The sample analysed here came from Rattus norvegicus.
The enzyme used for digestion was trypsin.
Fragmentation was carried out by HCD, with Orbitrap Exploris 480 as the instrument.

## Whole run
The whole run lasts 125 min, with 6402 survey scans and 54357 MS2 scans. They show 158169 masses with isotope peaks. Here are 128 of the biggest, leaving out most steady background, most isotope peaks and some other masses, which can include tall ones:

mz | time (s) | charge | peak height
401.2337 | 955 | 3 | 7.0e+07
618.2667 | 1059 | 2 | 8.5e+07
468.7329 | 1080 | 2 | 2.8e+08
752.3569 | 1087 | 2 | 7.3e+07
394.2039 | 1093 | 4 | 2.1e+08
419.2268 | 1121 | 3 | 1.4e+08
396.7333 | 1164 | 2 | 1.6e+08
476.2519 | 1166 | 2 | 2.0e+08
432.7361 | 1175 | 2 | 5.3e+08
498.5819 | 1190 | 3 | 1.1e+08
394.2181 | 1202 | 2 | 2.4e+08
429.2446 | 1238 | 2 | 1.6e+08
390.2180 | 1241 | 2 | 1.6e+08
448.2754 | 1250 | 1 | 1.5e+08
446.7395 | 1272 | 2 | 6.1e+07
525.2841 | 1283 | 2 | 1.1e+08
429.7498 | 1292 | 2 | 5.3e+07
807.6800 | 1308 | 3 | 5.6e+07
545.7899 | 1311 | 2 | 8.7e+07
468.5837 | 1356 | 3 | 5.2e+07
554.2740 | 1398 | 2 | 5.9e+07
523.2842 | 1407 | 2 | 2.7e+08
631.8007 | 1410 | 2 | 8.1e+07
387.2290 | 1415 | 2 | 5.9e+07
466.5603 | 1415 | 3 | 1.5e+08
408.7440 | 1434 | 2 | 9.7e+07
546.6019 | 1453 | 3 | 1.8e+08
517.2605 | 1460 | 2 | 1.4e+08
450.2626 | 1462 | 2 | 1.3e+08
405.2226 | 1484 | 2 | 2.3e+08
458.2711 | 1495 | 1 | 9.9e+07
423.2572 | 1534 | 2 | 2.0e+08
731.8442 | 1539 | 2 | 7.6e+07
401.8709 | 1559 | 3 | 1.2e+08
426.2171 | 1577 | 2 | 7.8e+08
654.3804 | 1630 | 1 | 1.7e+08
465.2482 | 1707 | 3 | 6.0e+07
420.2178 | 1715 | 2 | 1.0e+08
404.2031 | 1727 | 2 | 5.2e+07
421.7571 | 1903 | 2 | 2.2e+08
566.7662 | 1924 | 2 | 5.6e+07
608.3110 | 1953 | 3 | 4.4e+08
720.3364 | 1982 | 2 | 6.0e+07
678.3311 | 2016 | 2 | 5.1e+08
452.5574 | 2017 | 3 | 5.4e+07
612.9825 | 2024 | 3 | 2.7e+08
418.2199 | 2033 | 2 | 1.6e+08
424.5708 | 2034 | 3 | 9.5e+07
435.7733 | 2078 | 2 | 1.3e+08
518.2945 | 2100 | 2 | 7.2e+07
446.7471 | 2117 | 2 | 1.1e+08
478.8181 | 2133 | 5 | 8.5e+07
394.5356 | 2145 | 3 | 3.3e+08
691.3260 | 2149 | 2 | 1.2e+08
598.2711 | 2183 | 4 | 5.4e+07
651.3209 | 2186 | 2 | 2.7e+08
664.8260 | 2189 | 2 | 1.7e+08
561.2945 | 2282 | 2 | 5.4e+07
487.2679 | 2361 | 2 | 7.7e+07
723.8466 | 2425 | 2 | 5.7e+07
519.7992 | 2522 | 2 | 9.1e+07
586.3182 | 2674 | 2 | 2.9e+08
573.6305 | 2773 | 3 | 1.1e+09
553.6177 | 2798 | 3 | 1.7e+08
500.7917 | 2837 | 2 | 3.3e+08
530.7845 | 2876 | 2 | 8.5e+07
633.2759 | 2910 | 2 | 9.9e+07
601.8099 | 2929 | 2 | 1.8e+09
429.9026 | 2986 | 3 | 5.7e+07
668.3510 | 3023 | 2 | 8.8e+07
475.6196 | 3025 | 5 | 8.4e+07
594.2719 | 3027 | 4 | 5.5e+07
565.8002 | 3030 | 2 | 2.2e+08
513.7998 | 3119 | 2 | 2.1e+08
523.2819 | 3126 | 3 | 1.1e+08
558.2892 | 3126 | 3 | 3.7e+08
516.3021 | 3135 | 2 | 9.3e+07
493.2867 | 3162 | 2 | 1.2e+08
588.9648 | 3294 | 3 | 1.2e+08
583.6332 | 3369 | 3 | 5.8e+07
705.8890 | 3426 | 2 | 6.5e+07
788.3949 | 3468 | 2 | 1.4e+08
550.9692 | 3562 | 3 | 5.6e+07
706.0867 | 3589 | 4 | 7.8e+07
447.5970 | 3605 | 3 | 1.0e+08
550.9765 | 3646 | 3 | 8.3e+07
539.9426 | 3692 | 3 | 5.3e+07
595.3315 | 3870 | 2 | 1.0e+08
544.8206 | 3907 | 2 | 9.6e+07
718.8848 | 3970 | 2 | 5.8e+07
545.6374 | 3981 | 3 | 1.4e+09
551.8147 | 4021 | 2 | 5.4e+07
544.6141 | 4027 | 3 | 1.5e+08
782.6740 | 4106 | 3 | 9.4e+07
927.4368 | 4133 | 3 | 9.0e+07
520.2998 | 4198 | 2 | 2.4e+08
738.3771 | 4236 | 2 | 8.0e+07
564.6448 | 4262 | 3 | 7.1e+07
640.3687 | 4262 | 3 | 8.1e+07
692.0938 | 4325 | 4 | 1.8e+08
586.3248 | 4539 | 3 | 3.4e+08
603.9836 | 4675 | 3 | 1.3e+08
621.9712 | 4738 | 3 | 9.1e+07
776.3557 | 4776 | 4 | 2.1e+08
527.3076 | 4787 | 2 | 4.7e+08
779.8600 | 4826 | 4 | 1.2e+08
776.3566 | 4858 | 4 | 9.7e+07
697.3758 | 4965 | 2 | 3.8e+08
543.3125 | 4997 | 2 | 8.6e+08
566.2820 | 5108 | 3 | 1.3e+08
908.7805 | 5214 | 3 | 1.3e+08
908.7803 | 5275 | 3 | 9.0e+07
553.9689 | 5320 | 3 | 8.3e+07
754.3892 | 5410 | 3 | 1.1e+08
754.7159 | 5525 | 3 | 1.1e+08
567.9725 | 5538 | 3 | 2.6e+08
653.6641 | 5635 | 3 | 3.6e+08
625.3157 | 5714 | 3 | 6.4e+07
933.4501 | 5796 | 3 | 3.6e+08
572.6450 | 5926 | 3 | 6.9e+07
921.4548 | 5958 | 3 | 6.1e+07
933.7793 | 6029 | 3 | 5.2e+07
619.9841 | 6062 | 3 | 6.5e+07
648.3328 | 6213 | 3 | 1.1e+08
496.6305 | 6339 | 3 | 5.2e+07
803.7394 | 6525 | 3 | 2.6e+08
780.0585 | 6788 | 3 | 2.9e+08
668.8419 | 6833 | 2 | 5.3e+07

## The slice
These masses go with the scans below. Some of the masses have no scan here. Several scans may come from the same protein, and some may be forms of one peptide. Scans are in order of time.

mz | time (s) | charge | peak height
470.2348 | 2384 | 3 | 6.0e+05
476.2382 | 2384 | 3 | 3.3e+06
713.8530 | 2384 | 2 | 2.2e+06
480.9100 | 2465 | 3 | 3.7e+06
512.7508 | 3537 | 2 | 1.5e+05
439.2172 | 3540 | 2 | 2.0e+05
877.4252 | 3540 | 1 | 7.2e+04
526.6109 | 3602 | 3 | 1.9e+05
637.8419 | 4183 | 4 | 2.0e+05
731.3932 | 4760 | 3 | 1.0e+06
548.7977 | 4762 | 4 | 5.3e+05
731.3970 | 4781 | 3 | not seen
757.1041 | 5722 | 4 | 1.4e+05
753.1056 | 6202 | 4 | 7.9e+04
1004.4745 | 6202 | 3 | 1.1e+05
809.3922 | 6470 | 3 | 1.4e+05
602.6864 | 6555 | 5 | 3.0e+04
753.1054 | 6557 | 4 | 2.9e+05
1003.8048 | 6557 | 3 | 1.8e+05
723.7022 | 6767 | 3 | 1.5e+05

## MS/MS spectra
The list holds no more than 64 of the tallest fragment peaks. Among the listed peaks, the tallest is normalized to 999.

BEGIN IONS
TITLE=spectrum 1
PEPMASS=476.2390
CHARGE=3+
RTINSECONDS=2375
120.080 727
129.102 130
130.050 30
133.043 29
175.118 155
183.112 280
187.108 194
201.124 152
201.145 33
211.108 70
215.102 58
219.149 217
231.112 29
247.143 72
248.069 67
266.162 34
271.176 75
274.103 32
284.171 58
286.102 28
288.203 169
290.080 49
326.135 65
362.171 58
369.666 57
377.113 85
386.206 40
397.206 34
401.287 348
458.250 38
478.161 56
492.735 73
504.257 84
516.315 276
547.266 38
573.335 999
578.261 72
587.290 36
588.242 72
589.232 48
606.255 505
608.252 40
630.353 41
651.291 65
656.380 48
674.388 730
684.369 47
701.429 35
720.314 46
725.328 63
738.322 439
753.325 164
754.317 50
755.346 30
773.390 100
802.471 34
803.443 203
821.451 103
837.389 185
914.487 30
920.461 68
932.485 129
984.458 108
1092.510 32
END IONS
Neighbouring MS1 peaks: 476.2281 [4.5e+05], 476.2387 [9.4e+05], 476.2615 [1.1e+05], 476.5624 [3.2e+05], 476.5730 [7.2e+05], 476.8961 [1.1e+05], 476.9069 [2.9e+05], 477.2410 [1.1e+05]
First choice: KTSC(cam)EFTGDILR (confidence 99%)
Protein: V-type proton ATPase subunit B, brain isoform (Atp6v1b2, P62815)
Identified fragments:
120.080 imm. F
133.043 imm. C(cam)
175.118 y1
201.145 y3²⁺
248.069 int(SC(cam))
271.176 y2-NH3
274.103 int(TGD)
288.203 y2
290.080 int(C(cam)E)
377.113 int(SC(cam)E)
401.287 y3
478.161 int(TSC(cam)E)
516.315 y4
573.335 y5
578.261 a5
588.242 b5-H2O
589.232 b5-NH3
606.255 b5
674.388 y6
725.328 a6
753.325 b6
803.443 y7-H2O
821.451 y7
932.485 y8-H2O
1092.510 y9-H2O
Likely interfering peptide: EVDVFVSM(ox)GYHK, 3+, precursor 476.23. Ions: y2 284.171, y4 504.257, y5 651.291, y6 738.322, y7 837.389, y8 984.458

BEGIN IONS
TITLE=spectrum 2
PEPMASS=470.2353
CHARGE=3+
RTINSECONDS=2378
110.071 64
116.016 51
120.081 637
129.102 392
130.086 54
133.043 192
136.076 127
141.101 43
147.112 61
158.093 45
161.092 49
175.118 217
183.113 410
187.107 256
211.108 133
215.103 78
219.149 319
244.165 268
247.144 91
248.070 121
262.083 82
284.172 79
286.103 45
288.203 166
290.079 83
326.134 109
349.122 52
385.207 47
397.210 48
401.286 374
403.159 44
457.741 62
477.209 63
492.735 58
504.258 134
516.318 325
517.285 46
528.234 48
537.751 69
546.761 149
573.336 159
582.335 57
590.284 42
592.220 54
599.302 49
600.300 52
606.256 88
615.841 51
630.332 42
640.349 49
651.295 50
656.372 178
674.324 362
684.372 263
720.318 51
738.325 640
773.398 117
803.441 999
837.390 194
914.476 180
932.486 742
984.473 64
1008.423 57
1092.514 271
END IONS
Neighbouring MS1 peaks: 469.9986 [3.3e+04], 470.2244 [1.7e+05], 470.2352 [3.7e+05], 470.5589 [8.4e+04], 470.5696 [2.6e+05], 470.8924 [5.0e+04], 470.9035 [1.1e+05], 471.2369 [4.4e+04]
Relative to scan 1, this peptide measures about 18.01 Da lighter. Shared peaks include that scan's b5, y1, y2, y3, y4 and y5. Moved by the same mass: scan 1's y6 to 656.372, y7 to 803.441.
First choice: KTSC(cam)EFT(-h2o)GDILR (confidence 90%)
Protein: V-type proton ATPase subunit B, brain isoform (Atp6v1b2, P62815)
Identified fragments:
120.081 imm. F
133.043 imm. C(cam)
158.093 y1-NH3
175.118 y1
248.070 int(SC(cam))
288.203 y2
290.079 int(C(cam)E)
401.286 y3
403.159 int(FT(-h2o)GD)
457.741 y8-H2O²⁺
477.209 b4
516.318 y4
537.751 y9-H2O²⁺
546.761 y9²⁺
573.336 y5
590.284 y10²⁺
606.256 b5
656.372 y6
803.441 y7
914.476 y8-H2O
932.486 y8
1092.514 y9

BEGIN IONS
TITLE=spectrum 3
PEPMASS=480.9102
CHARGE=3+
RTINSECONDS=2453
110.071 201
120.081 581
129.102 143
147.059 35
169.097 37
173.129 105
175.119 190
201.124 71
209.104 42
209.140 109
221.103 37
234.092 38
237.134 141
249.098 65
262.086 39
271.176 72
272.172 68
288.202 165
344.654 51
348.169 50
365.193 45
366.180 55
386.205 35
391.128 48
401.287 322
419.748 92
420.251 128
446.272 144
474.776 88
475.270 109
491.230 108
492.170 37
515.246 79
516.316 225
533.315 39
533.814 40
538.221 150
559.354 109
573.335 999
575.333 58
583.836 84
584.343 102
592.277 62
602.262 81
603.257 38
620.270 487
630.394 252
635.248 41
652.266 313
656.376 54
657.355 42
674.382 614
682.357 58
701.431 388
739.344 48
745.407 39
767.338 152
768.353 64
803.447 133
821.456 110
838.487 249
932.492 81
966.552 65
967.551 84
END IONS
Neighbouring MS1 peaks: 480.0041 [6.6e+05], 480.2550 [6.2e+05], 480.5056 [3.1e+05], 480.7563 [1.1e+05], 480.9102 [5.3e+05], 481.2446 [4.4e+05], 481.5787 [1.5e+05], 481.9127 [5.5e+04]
Against scan 1, this peptide measures about 14.01 Da heavier. The peaks in common include scan 1's y1, y2, y3, y4, y5, y6 and y7. Moved by the same mass: that scan's b5 to 620.270, b6 to 767.338.
First choice: KTSC(pam)EFTGDILR (confidence 70%)
Protein: V-type proton ATPase subunit B, brain isoform (Atp6v1b2, P62815), if the peptide is right
Identified fragments:
120.081 imm. F
175.119 y1
234.092 int(SC(pam)-CO)
262.086 int(SC(pam))
271.176 y2-NH3
288.202 y2
391.128 int(SC(pam)E)
401.287 y3
491.230 b4
516.316 y4
573.335 y5
592.277 a5
602.262 b5-H2O
620.270 b5
656.376 y6-H2O
657.355 y6-NH3
674.382 y6
739.344 a6
767.338 b6
803.447 y7-H2O
821.456 y7

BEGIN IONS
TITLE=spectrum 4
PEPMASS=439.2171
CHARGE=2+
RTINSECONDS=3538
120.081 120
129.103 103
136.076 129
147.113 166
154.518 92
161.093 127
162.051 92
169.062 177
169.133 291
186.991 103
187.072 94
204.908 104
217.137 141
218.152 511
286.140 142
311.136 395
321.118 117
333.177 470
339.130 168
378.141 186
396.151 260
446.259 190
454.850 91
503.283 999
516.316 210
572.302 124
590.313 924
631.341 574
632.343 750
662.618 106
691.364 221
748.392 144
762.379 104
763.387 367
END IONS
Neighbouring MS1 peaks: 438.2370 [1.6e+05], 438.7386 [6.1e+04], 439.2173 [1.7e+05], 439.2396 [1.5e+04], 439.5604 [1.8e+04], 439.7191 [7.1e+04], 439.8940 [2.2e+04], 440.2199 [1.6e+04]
First choice: EGTSGIDAK (confidence 99%)
Protein: V-type proton ATPase subunit B, brain isoform (Atp6v1b2, P62815)
Identified fragments:
129.103 y1-H2O
147.113 y1
169.062 b2-H2O
187.072 b2
218.152 y2
286.140 int(GID)
333.177 y3
446.259 y4
503.283 y5
572.302 y6-H2O
590.313 y6
691.364 y7
748.392 y8

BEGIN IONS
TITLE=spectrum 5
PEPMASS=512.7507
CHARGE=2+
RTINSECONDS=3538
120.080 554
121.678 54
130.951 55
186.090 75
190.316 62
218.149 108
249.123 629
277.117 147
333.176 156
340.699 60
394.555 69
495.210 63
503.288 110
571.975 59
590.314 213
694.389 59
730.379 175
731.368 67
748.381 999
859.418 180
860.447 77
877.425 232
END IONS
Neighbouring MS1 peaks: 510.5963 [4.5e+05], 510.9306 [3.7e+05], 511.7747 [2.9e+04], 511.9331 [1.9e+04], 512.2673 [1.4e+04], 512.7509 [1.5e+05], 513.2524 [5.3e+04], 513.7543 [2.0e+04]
Relative to scan 4, the neutral mass is about 147.07 Da heavier. Recurring here: that scan's y2, y3, y6 and y8.
First choice: FEGTSGIDAK (confidence 99%)
Protein: V-type proton ATPase subunit B, brain isoform (Atp6v1b2, P62815)
Identified fragments:
120.080 imm. F
218.149 y2
249.123 a2
277.117 b2
333.176 y3
590.314 y6
748.381 y8
859.418 y9-H2O
877.425 y9

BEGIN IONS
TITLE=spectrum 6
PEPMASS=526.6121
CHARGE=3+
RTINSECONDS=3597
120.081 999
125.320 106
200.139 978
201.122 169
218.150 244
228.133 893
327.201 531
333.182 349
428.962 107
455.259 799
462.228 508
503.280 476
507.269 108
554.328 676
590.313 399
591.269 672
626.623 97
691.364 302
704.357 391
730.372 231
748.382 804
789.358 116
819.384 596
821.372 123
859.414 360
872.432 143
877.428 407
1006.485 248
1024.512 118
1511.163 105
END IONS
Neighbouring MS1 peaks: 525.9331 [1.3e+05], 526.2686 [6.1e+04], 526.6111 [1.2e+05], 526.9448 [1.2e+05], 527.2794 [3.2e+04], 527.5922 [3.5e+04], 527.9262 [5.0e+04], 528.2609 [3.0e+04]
Compared with scan 5, the neutral mass is about 553.33 Da heavier. Shared peaks include that scan's y2, y3, y6, y8 and y9.
First choice: (cam)-AVVQVFEGTSGIDAK (confidence 75%)
Protein: V-type proton ATPase subunit B, brain isoform (Atp6v1b2, P62815), if the peptide is right
Identified fragments:
120.081 imm. F
200.139 a2
201.122 y2-NH3
218.150 y2
228.133 b2
327.201 b3
333.182 y3
455.259 b4
503.280 y5
554.328 b5
590.313 y6
691.364 y7
730.372 y8-H2O
748.382 y8
859.414 y9-H2O
877.428 y9
1006.485 y10-H2O
1024.512 y10

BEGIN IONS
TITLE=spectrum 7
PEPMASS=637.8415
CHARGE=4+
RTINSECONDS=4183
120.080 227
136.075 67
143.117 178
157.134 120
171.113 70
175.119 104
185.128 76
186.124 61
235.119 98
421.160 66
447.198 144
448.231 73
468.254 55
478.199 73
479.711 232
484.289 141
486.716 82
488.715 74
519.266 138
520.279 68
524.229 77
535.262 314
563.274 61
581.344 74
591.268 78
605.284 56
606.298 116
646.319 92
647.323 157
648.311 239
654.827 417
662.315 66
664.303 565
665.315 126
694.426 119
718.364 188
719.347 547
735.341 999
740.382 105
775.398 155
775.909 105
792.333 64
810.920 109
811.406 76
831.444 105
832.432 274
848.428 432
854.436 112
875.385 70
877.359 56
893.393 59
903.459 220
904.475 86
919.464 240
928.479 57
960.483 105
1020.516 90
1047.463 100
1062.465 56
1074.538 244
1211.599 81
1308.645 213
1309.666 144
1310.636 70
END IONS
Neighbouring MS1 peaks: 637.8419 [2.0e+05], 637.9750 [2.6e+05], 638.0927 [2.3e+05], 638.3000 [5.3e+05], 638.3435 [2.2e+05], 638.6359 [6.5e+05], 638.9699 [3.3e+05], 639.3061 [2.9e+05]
First choice: (cam)-GQKIPIFSAAGLPHNEIAAQIC(cam)R (confidence 45%); or GQK(cam)IPIFSAAGLPHNEIAAQIC(cam)R (confidence 25%)
Protein: V-type proton ATPase subunit B, brain isoform (Atp6v1b2, P62815), if the peptide is right
Identified fragments, taking the likeliest candidate:
120.080 imm. F
175.119 y1
448.231 y3
484.289 b4
581.344 b5
606.298 y10²⁺
646.319 y11-NH3²⁺
647.323 y5
654.827 y11²⁺
694.426 b6
718.364 y6
775.398 y14²⁺
810.920 y15²⁺
831.444 y7
854.436 y16²⁺
919.464 y17-NH3²⁺
960.483 y8
1074.538 y9
1211.599 y10
1308.645 y11

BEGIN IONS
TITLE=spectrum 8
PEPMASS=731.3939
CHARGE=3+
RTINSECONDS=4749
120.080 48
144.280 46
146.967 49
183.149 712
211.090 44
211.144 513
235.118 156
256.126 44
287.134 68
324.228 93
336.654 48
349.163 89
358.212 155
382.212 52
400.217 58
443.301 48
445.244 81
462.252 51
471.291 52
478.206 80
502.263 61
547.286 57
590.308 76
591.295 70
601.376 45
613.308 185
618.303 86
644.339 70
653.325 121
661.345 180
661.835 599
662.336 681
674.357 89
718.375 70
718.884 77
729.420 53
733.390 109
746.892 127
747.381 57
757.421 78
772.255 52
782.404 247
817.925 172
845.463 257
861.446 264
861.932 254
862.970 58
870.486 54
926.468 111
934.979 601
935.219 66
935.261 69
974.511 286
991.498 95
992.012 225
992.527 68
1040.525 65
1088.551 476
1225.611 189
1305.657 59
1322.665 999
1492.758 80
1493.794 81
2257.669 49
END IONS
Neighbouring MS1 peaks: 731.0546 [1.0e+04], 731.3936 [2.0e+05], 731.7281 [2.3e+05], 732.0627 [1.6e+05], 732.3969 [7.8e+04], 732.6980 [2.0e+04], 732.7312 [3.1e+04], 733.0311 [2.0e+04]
First choice: IPIFSAAGLPHNEIAAQIC(cam)R(me) (confidence 90%)
Protein: V-type proton ATPase subunit B, brain isoform (Atp6v1b2, P62815)
Identified fragments:
120.080 imm. F
183.149 a2
211.144 b2
235.118 int(PH)
287.134 int(SAAG)
324.228 b3
349.163 y2
358.212 int(PIF)
443.301 a4
445.244 int(PIFS)
462.252 y3
471.291 b4
478.206 int(PHNE)
590.308 y4
613.308 y10²⁺
653.325 y11-NH3²⁺
661.345 y5
661.835 y11²⁺
662.336 y11²⁺ iso1
674.357 b13²⁺
718.375 y12²⁺
746.892 y13²⁺
757.421 b8
782.404 y14²⁺
817.925 y15²⁺
845.463 y7
861.446 y16²⁺
926.468 y17-NH3²⁺
934.979 y17²⁺
974.511 y8
1088.551 y9
1225.611 y10
1305.657 y11-NH3
1322.665 y11
1492.758 y13

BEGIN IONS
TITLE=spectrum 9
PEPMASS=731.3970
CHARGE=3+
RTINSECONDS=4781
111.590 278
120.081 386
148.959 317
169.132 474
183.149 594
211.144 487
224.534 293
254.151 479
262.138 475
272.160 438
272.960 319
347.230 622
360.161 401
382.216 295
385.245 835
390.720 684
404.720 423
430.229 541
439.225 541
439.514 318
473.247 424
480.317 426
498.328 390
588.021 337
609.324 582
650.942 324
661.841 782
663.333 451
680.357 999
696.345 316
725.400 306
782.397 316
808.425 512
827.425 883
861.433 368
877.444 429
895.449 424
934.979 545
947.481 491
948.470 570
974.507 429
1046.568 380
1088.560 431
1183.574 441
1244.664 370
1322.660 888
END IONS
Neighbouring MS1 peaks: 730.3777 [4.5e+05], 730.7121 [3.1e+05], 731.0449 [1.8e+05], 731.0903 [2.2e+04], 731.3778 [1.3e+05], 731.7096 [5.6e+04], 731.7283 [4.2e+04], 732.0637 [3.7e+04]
First choice: IPIFSAAGLPHNE(me)IAAQIC(cam)R (confidence 30%); or IPIFSAAGLPHNEIAAQIC(cam)R(me) (confidence 5%)
Protein: V-type proton ATPase subunit B, brain isoform (Atp6v1b2, P62815), if the peptide is right
Identified fragments, taking the likeliest candidate:
120.081 imm. F
183.149 a2
211.144 b2
661.841 y11²⁺
725.400 prec-H2O³⁺
782.397 y14²⁺
861.433 y16²⁺
934.979 y17²⁺
974.507 y8
1088.560 y9
1322.660 y11

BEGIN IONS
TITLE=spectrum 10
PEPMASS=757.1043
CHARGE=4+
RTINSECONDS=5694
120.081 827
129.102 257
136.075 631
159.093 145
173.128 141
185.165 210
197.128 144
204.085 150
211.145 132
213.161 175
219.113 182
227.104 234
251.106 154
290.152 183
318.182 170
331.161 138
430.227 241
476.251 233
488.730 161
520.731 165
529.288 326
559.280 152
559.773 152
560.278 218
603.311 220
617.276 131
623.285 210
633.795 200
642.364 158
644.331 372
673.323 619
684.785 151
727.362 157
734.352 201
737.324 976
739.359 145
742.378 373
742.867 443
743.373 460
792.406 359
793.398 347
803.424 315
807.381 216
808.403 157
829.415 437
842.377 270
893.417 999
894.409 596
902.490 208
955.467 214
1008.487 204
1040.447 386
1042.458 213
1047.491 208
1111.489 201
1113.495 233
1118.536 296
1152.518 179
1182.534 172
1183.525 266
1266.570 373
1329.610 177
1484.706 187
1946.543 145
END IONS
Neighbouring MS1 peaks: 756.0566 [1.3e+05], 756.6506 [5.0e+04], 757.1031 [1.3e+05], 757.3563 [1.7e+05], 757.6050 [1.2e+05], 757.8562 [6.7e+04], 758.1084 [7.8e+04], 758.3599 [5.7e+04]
First choice: SKDVVDYSEENFAIVFAAM(ox)GVNM(ox)ETAR (confidence 99%)
Protein: V-type proton ATPase subunit B, brain isoform (Atp6v1b2, P62815)
Identified fragments:
120.081 imm. F
136.075 imm. Y
185.165 int(IV-CO)
213.161 int(IV)
219.113 int(FA)
251.106 int(YS)
290.152 int(FAA)
318.182 int(VFA)
331.161 b3
430.227 b4
476.251 y4
488.730 y9-CH4SO²⁺
520.731 y9²⁺
529.288 b5
623.285 y5
644.331 b6
737.324 y6
807.381 b7
829.415 y8-CH4SO
893.417 y8
894.409 b8
1040.447 y9
1047.491 y10-CH4SO
1111.489 y10
1118.536 y11-CH4SO
1152.518 b10
1182.534 y11
1266.570 b11
1329.610 y12

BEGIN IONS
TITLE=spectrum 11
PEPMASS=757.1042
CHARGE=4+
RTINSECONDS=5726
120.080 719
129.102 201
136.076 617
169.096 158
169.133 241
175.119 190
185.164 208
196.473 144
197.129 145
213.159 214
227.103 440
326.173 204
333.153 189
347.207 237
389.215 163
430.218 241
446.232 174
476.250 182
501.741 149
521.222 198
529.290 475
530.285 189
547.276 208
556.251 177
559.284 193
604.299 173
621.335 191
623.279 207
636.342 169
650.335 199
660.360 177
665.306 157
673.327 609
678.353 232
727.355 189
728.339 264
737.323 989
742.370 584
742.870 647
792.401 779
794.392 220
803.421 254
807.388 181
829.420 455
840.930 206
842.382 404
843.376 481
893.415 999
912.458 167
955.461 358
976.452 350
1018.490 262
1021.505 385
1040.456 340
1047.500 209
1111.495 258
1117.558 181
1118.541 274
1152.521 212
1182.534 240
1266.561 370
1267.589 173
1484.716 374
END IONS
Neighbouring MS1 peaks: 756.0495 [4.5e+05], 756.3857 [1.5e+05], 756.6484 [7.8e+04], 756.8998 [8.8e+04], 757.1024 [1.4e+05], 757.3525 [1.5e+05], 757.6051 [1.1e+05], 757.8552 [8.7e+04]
Same precursor as scan 10. Shared peaks include scan 10's b11, y4, y5, y6, y8, y9, y10 and y11.
First choice: SKDVVDYSEENFAIVFAAM(ox)GVNM(ox)ETAR (confidence 99%)
Protein: V-type proton ATPase subunit B, brain isoform (Atp6v1b2, P62815)
Identified fragments:
120.080 imm. F
136.076 imm. Y
175.119 y1
347.207 y3
476.250 y4
556.251 y10²⁺
559.284 y5-CH4SO
623.279 y5
665.306 y12²⁺
673.327 y6-CH4SO
737.323 y6
807.388 b7
829.420 y8-CH4SO
893.415 y8
976.452 y9-CH4SO
1040.456 y9
1047.500 y10-CH4SO
1111.495 y10
1152.521 b10
1182.534 y11
1266.561 b11

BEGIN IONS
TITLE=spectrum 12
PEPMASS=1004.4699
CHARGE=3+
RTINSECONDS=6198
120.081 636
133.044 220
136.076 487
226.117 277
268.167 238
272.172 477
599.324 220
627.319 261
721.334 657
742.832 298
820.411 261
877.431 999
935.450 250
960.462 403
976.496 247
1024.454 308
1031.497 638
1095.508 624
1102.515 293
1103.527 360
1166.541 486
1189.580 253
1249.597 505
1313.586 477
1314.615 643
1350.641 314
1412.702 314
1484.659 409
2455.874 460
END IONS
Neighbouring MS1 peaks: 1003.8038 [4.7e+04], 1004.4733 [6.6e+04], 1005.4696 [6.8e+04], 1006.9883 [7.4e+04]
First choice: SKDVVDYSEENFAIVFAAM(ox)GVNMETAR at M+2 (confidence 90%)
Protein: V-type proton ATPase subunit B, brain isoform (Atp6v1b2, P62815)
Identified fragments:
120.081 imm. F
136.076 imm. Y
721.334 y6
742.832 b13²⁺
820.411 y7
877.431 y8
960.462 y9-CH4SO
1024.454 y9
1031.497 y10-CH4SO
1095.508 y10
1166.541 y11
1313.586 y12
1412.702 y13
1484.659 b13

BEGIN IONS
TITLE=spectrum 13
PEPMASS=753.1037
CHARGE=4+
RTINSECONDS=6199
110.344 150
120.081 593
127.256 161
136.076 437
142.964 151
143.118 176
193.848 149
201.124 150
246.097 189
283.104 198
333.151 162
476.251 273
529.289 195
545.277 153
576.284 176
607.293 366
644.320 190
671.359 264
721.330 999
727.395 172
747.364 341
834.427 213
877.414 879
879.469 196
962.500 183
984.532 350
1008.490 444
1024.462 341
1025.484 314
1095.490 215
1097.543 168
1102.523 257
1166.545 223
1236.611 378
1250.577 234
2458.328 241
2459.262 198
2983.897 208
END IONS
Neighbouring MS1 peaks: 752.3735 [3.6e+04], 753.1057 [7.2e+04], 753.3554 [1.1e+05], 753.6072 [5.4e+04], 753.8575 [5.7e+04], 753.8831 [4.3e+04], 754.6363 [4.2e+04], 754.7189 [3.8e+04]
Relative to scan 11, this peptide measures about 16.00 Da lighter. Recurring here: that scan's y4. Moved by the same mass: scan 11's y6 to 721.330, y8 to 877.414, y9 to 1024.462, y10 to 1095.490, y11 to 1166.545.
First choice: SKDVVDYSEENFAIVFAAM(ox)GVNMETAR (confidence 90%)
Protein: V-type proton ATPase subunit B, brain isoform (Atp6v1b2, P62815)
Identified fragments:
120.081 imm. F
136.076 imm. Y
476.251 y4
529.289 b5
607.293 y5
644.320 b6
721.330 y6
877.414 y8
1024.462 y9
1095.490 y10
1166.545 y11

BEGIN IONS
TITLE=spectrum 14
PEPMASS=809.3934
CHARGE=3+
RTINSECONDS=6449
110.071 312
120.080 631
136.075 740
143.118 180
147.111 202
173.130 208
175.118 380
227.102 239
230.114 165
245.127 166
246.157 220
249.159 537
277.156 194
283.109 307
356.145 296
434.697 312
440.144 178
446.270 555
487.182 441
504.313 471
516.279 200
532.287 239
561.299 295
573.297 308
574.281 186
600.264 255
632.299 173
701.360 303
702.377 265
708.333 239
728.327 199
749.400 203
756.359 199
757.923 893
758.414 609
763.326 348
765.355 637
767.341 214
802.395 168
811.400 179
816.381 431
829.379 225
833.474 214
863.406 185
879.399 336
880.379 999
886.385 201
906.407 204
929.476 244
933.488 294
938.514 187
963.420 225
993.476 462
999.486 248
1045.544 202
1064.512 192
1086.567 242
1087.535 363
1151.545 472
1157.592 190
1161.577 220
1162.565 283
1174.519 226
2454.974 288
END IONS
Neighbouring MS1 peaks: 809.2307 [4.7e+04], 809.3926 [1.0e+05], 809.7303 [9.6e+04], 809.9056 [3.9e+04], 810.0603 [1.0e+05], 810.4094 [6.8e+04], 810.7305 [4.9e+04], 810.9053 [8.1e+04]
First choice: IYPEEMIQTGISAIDGM(ox)N(deam)SIAR (confidence 99%)
Protein: V-type proton ATPase subunit B, brain isoform (Atp6v1b2, P62815)
Identified fragments:
136.075 imm. Y
175.118 y1
246.157 y2
249.159 a2
277.156 b2
356.145 int(PEE)
446.270 y4
561.299 y5
632.299 b5
701.360 y7-CH4SO
708.333 y6
728.327 int(PEEMIQ)
763.326 b6
765.355 y7
816.381 y8-CH4SO
880.379 y8
929.476 y9-CH4SO
993.476 y9
1064.512 y10
1087.535 y11-CH4SO
1151.545 y11
1162.565 b10

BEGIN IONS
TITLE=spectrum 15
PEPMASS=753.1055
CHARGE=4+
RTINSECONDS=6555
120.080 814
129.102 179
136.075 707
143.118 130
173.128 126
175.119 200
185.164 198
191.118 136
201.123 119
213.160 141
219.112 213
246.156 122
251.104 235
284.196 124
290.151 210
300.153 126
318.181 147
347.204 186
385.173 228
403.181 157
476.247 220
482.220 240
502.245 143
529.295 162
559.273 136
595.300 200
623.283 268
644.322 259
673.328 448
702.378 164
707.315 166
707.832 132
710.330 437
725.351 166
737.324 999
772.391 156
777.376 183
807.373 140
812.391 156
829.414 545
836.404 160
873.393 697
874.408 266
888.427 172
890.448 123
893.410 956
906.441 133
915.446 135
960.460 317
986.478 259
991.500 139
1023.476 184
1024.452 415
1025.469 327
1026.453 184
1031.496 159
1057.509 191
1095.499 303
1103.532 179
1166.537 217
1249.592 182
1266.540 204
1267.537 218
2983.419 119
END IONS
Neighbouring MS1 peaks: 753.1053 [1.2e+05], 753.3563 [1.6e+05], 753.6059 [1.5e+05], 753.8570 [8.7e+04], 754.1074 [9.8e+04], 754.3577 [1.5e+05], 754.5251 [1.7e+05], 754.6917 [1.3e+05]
The same precursor as scan 13, but 6 min later. A modification may sit on another residue here, which would move the fragments between the two sites. Shared peaks include scan 13's b5, b6, y4, y9, y10 and y11.
First choice: SKDVVDYSEENFAIVFAAMGVNM(ox)ETAR (confidence 99%)
Protein: V-type proton ATPase subunit B, brain isoform (Atp6v1b2, P62815)
Identified fragments:
120.080 imm. F
136.075 imm. Y
175.119 y1
185.164 int(IV-CO)
191.118 int(FA-CO)
213.160 int(IV)
219.112 int(FA)
246.156 y2
251.104 int(YS)
284.196 int(AIV)
290.151 int(FAA)
318.181 int(VFA)
347.204 y3
476.247 y4
529.295 b5
623.283 y5
644.322 b6
673.328 y6-CH4SO
707.315 b12²⁺
737.324 y6
772.391 y7-CH4SO
807.373 b7
829.414 y8-CH4SO
836.404 y7
893.410 y8
960.460 y9-CH4SO
1023.476 b9
1024.452 y9
1031.496 y10-CH4SO
1095.499 y10
1166.537 y11
1249.592 y12-CH4SO
1266.540 b11
1267.537 b11 iso1

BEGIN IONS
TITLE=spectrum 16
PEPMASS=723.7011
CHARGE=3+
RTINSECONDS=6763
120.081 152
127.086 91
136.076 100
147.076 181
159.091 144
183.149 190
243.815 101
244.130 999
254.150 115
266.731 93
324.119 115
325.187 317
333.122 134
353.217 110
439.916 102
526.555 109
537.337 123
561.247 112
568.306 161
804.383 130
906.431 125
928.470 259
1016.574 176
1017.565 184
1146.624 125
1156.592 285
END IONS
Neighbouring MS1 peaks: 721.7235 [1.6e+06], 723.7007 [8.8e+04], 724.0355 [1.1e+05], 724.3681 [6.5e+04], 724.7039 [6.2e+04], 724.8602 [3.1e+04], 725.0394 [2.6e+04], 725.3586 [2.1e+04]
First choice: GPVVLAEDFLDIM(ox)GQPINPQ (confidence 90%)
Protein: V-type proton ATPase subunit B, brain isoform (Atp6v1b2, P62815)
Identified fragments:
120.081 imm. F
127.086 a2
147.076 y1
244.130 y2
254.150 b3
325.187 int(PIN)
333.122 int(M(ox)GQ)
353.217 b4
537.337 b6
568.306 y5
928.470 b9
1156.592 b11

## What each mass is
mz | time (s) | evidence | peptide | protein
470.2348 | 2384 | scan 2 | KTSC(cam)EFT(-h2o)GDILR | Atp6v1b2
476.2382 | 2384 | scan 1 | KTSC(cam)EFTGDILR | Atp6v1b2
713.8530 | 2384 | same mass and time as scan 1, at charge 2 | KTSC(cam)EFTGDILR | Atp6v1b2
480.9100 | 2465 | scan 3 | KTSC(pam)EFTGDILR (uncertain) | Atp6v1b2, if the peptide is right
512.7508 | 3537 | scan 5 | FEGTSGIDAK | Atp6v1b2
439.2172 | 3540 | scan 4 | EGTSGIDAK | Atp6v1b2
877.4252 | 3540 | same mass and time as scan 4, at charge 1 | EGTSGIDAK | Atp6v1b2
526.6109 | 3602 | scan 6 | (cam)-AVVQVFEGTSGIDAK (uncertain) | Atp6v1b2, if the peptide is right
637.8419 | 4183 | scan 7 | (cam)-GQKIPIFSAAGLPHNEIAAQIC(cam)R (only a guess) | Atp6v1b2, if the peptide is right
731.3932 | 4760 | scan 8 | IPIFSAAGLPHNEIAAQIC(cam)R(me) | Atp6v1b2
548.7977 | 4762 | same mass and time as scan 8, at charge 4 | IPIFSAAGLPHNEIAAQIC(cam)R(me) | Atp6v1b2
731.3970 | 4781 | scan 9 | IPIFSAAGLPHNE(me)IAAQIC(cam)R (only a guess) | Atp6v1b2, if the peptide is right
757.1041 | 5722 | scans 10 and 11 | SKDVVDYSEENFAIVFAAM(ox)GVNM(ox)ETAR | Atp6v1b2
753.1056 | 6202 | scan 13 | SKDVVDYSEENFAIVFAAM(ox)GVNMETAR | Atp6v1b2
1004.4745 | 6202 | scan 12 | SKDVVDYSEENFAIVFAAM(ox)GVNMETAR at M+2 | Atp6v1b2
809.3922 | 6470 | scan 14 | IYPEEMIQTGISAIDGM(ox)N(deam)SIAR | Atp6v1b2
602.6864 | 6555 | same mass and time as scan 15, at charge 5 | SKDVVDYSEENFAIVFAAMGVNM(ox)ETAR | Atp6v1b2
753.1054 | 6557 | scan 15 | SKDVVDYSEENFAIVFAAMGVNM(ox)ETAR | Atp6v1b2
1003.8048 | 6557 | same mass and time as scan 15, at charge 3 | SKDVVDYSEENFAIVFAAMGVNM(ox)ETAR | Atp6v1b2
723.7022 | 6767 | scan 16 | GPVVLAEDFLDIM(ox)GQPINPQ | Atp6v1b2

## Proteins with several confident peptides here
- Scans 1, 2, 4, 5, 8, 10, 11, 12, 13, 14, 15 and 16: 7 peptides of V-type proton ATPase subunit B, brain isoform (Atp6v1b2, P62815). These scans cover residues 99-120, 142-161, 164-185, 189-208 and 216-242 of its 511 residues. Scans 3, 6, 7 and 9 may belong here too.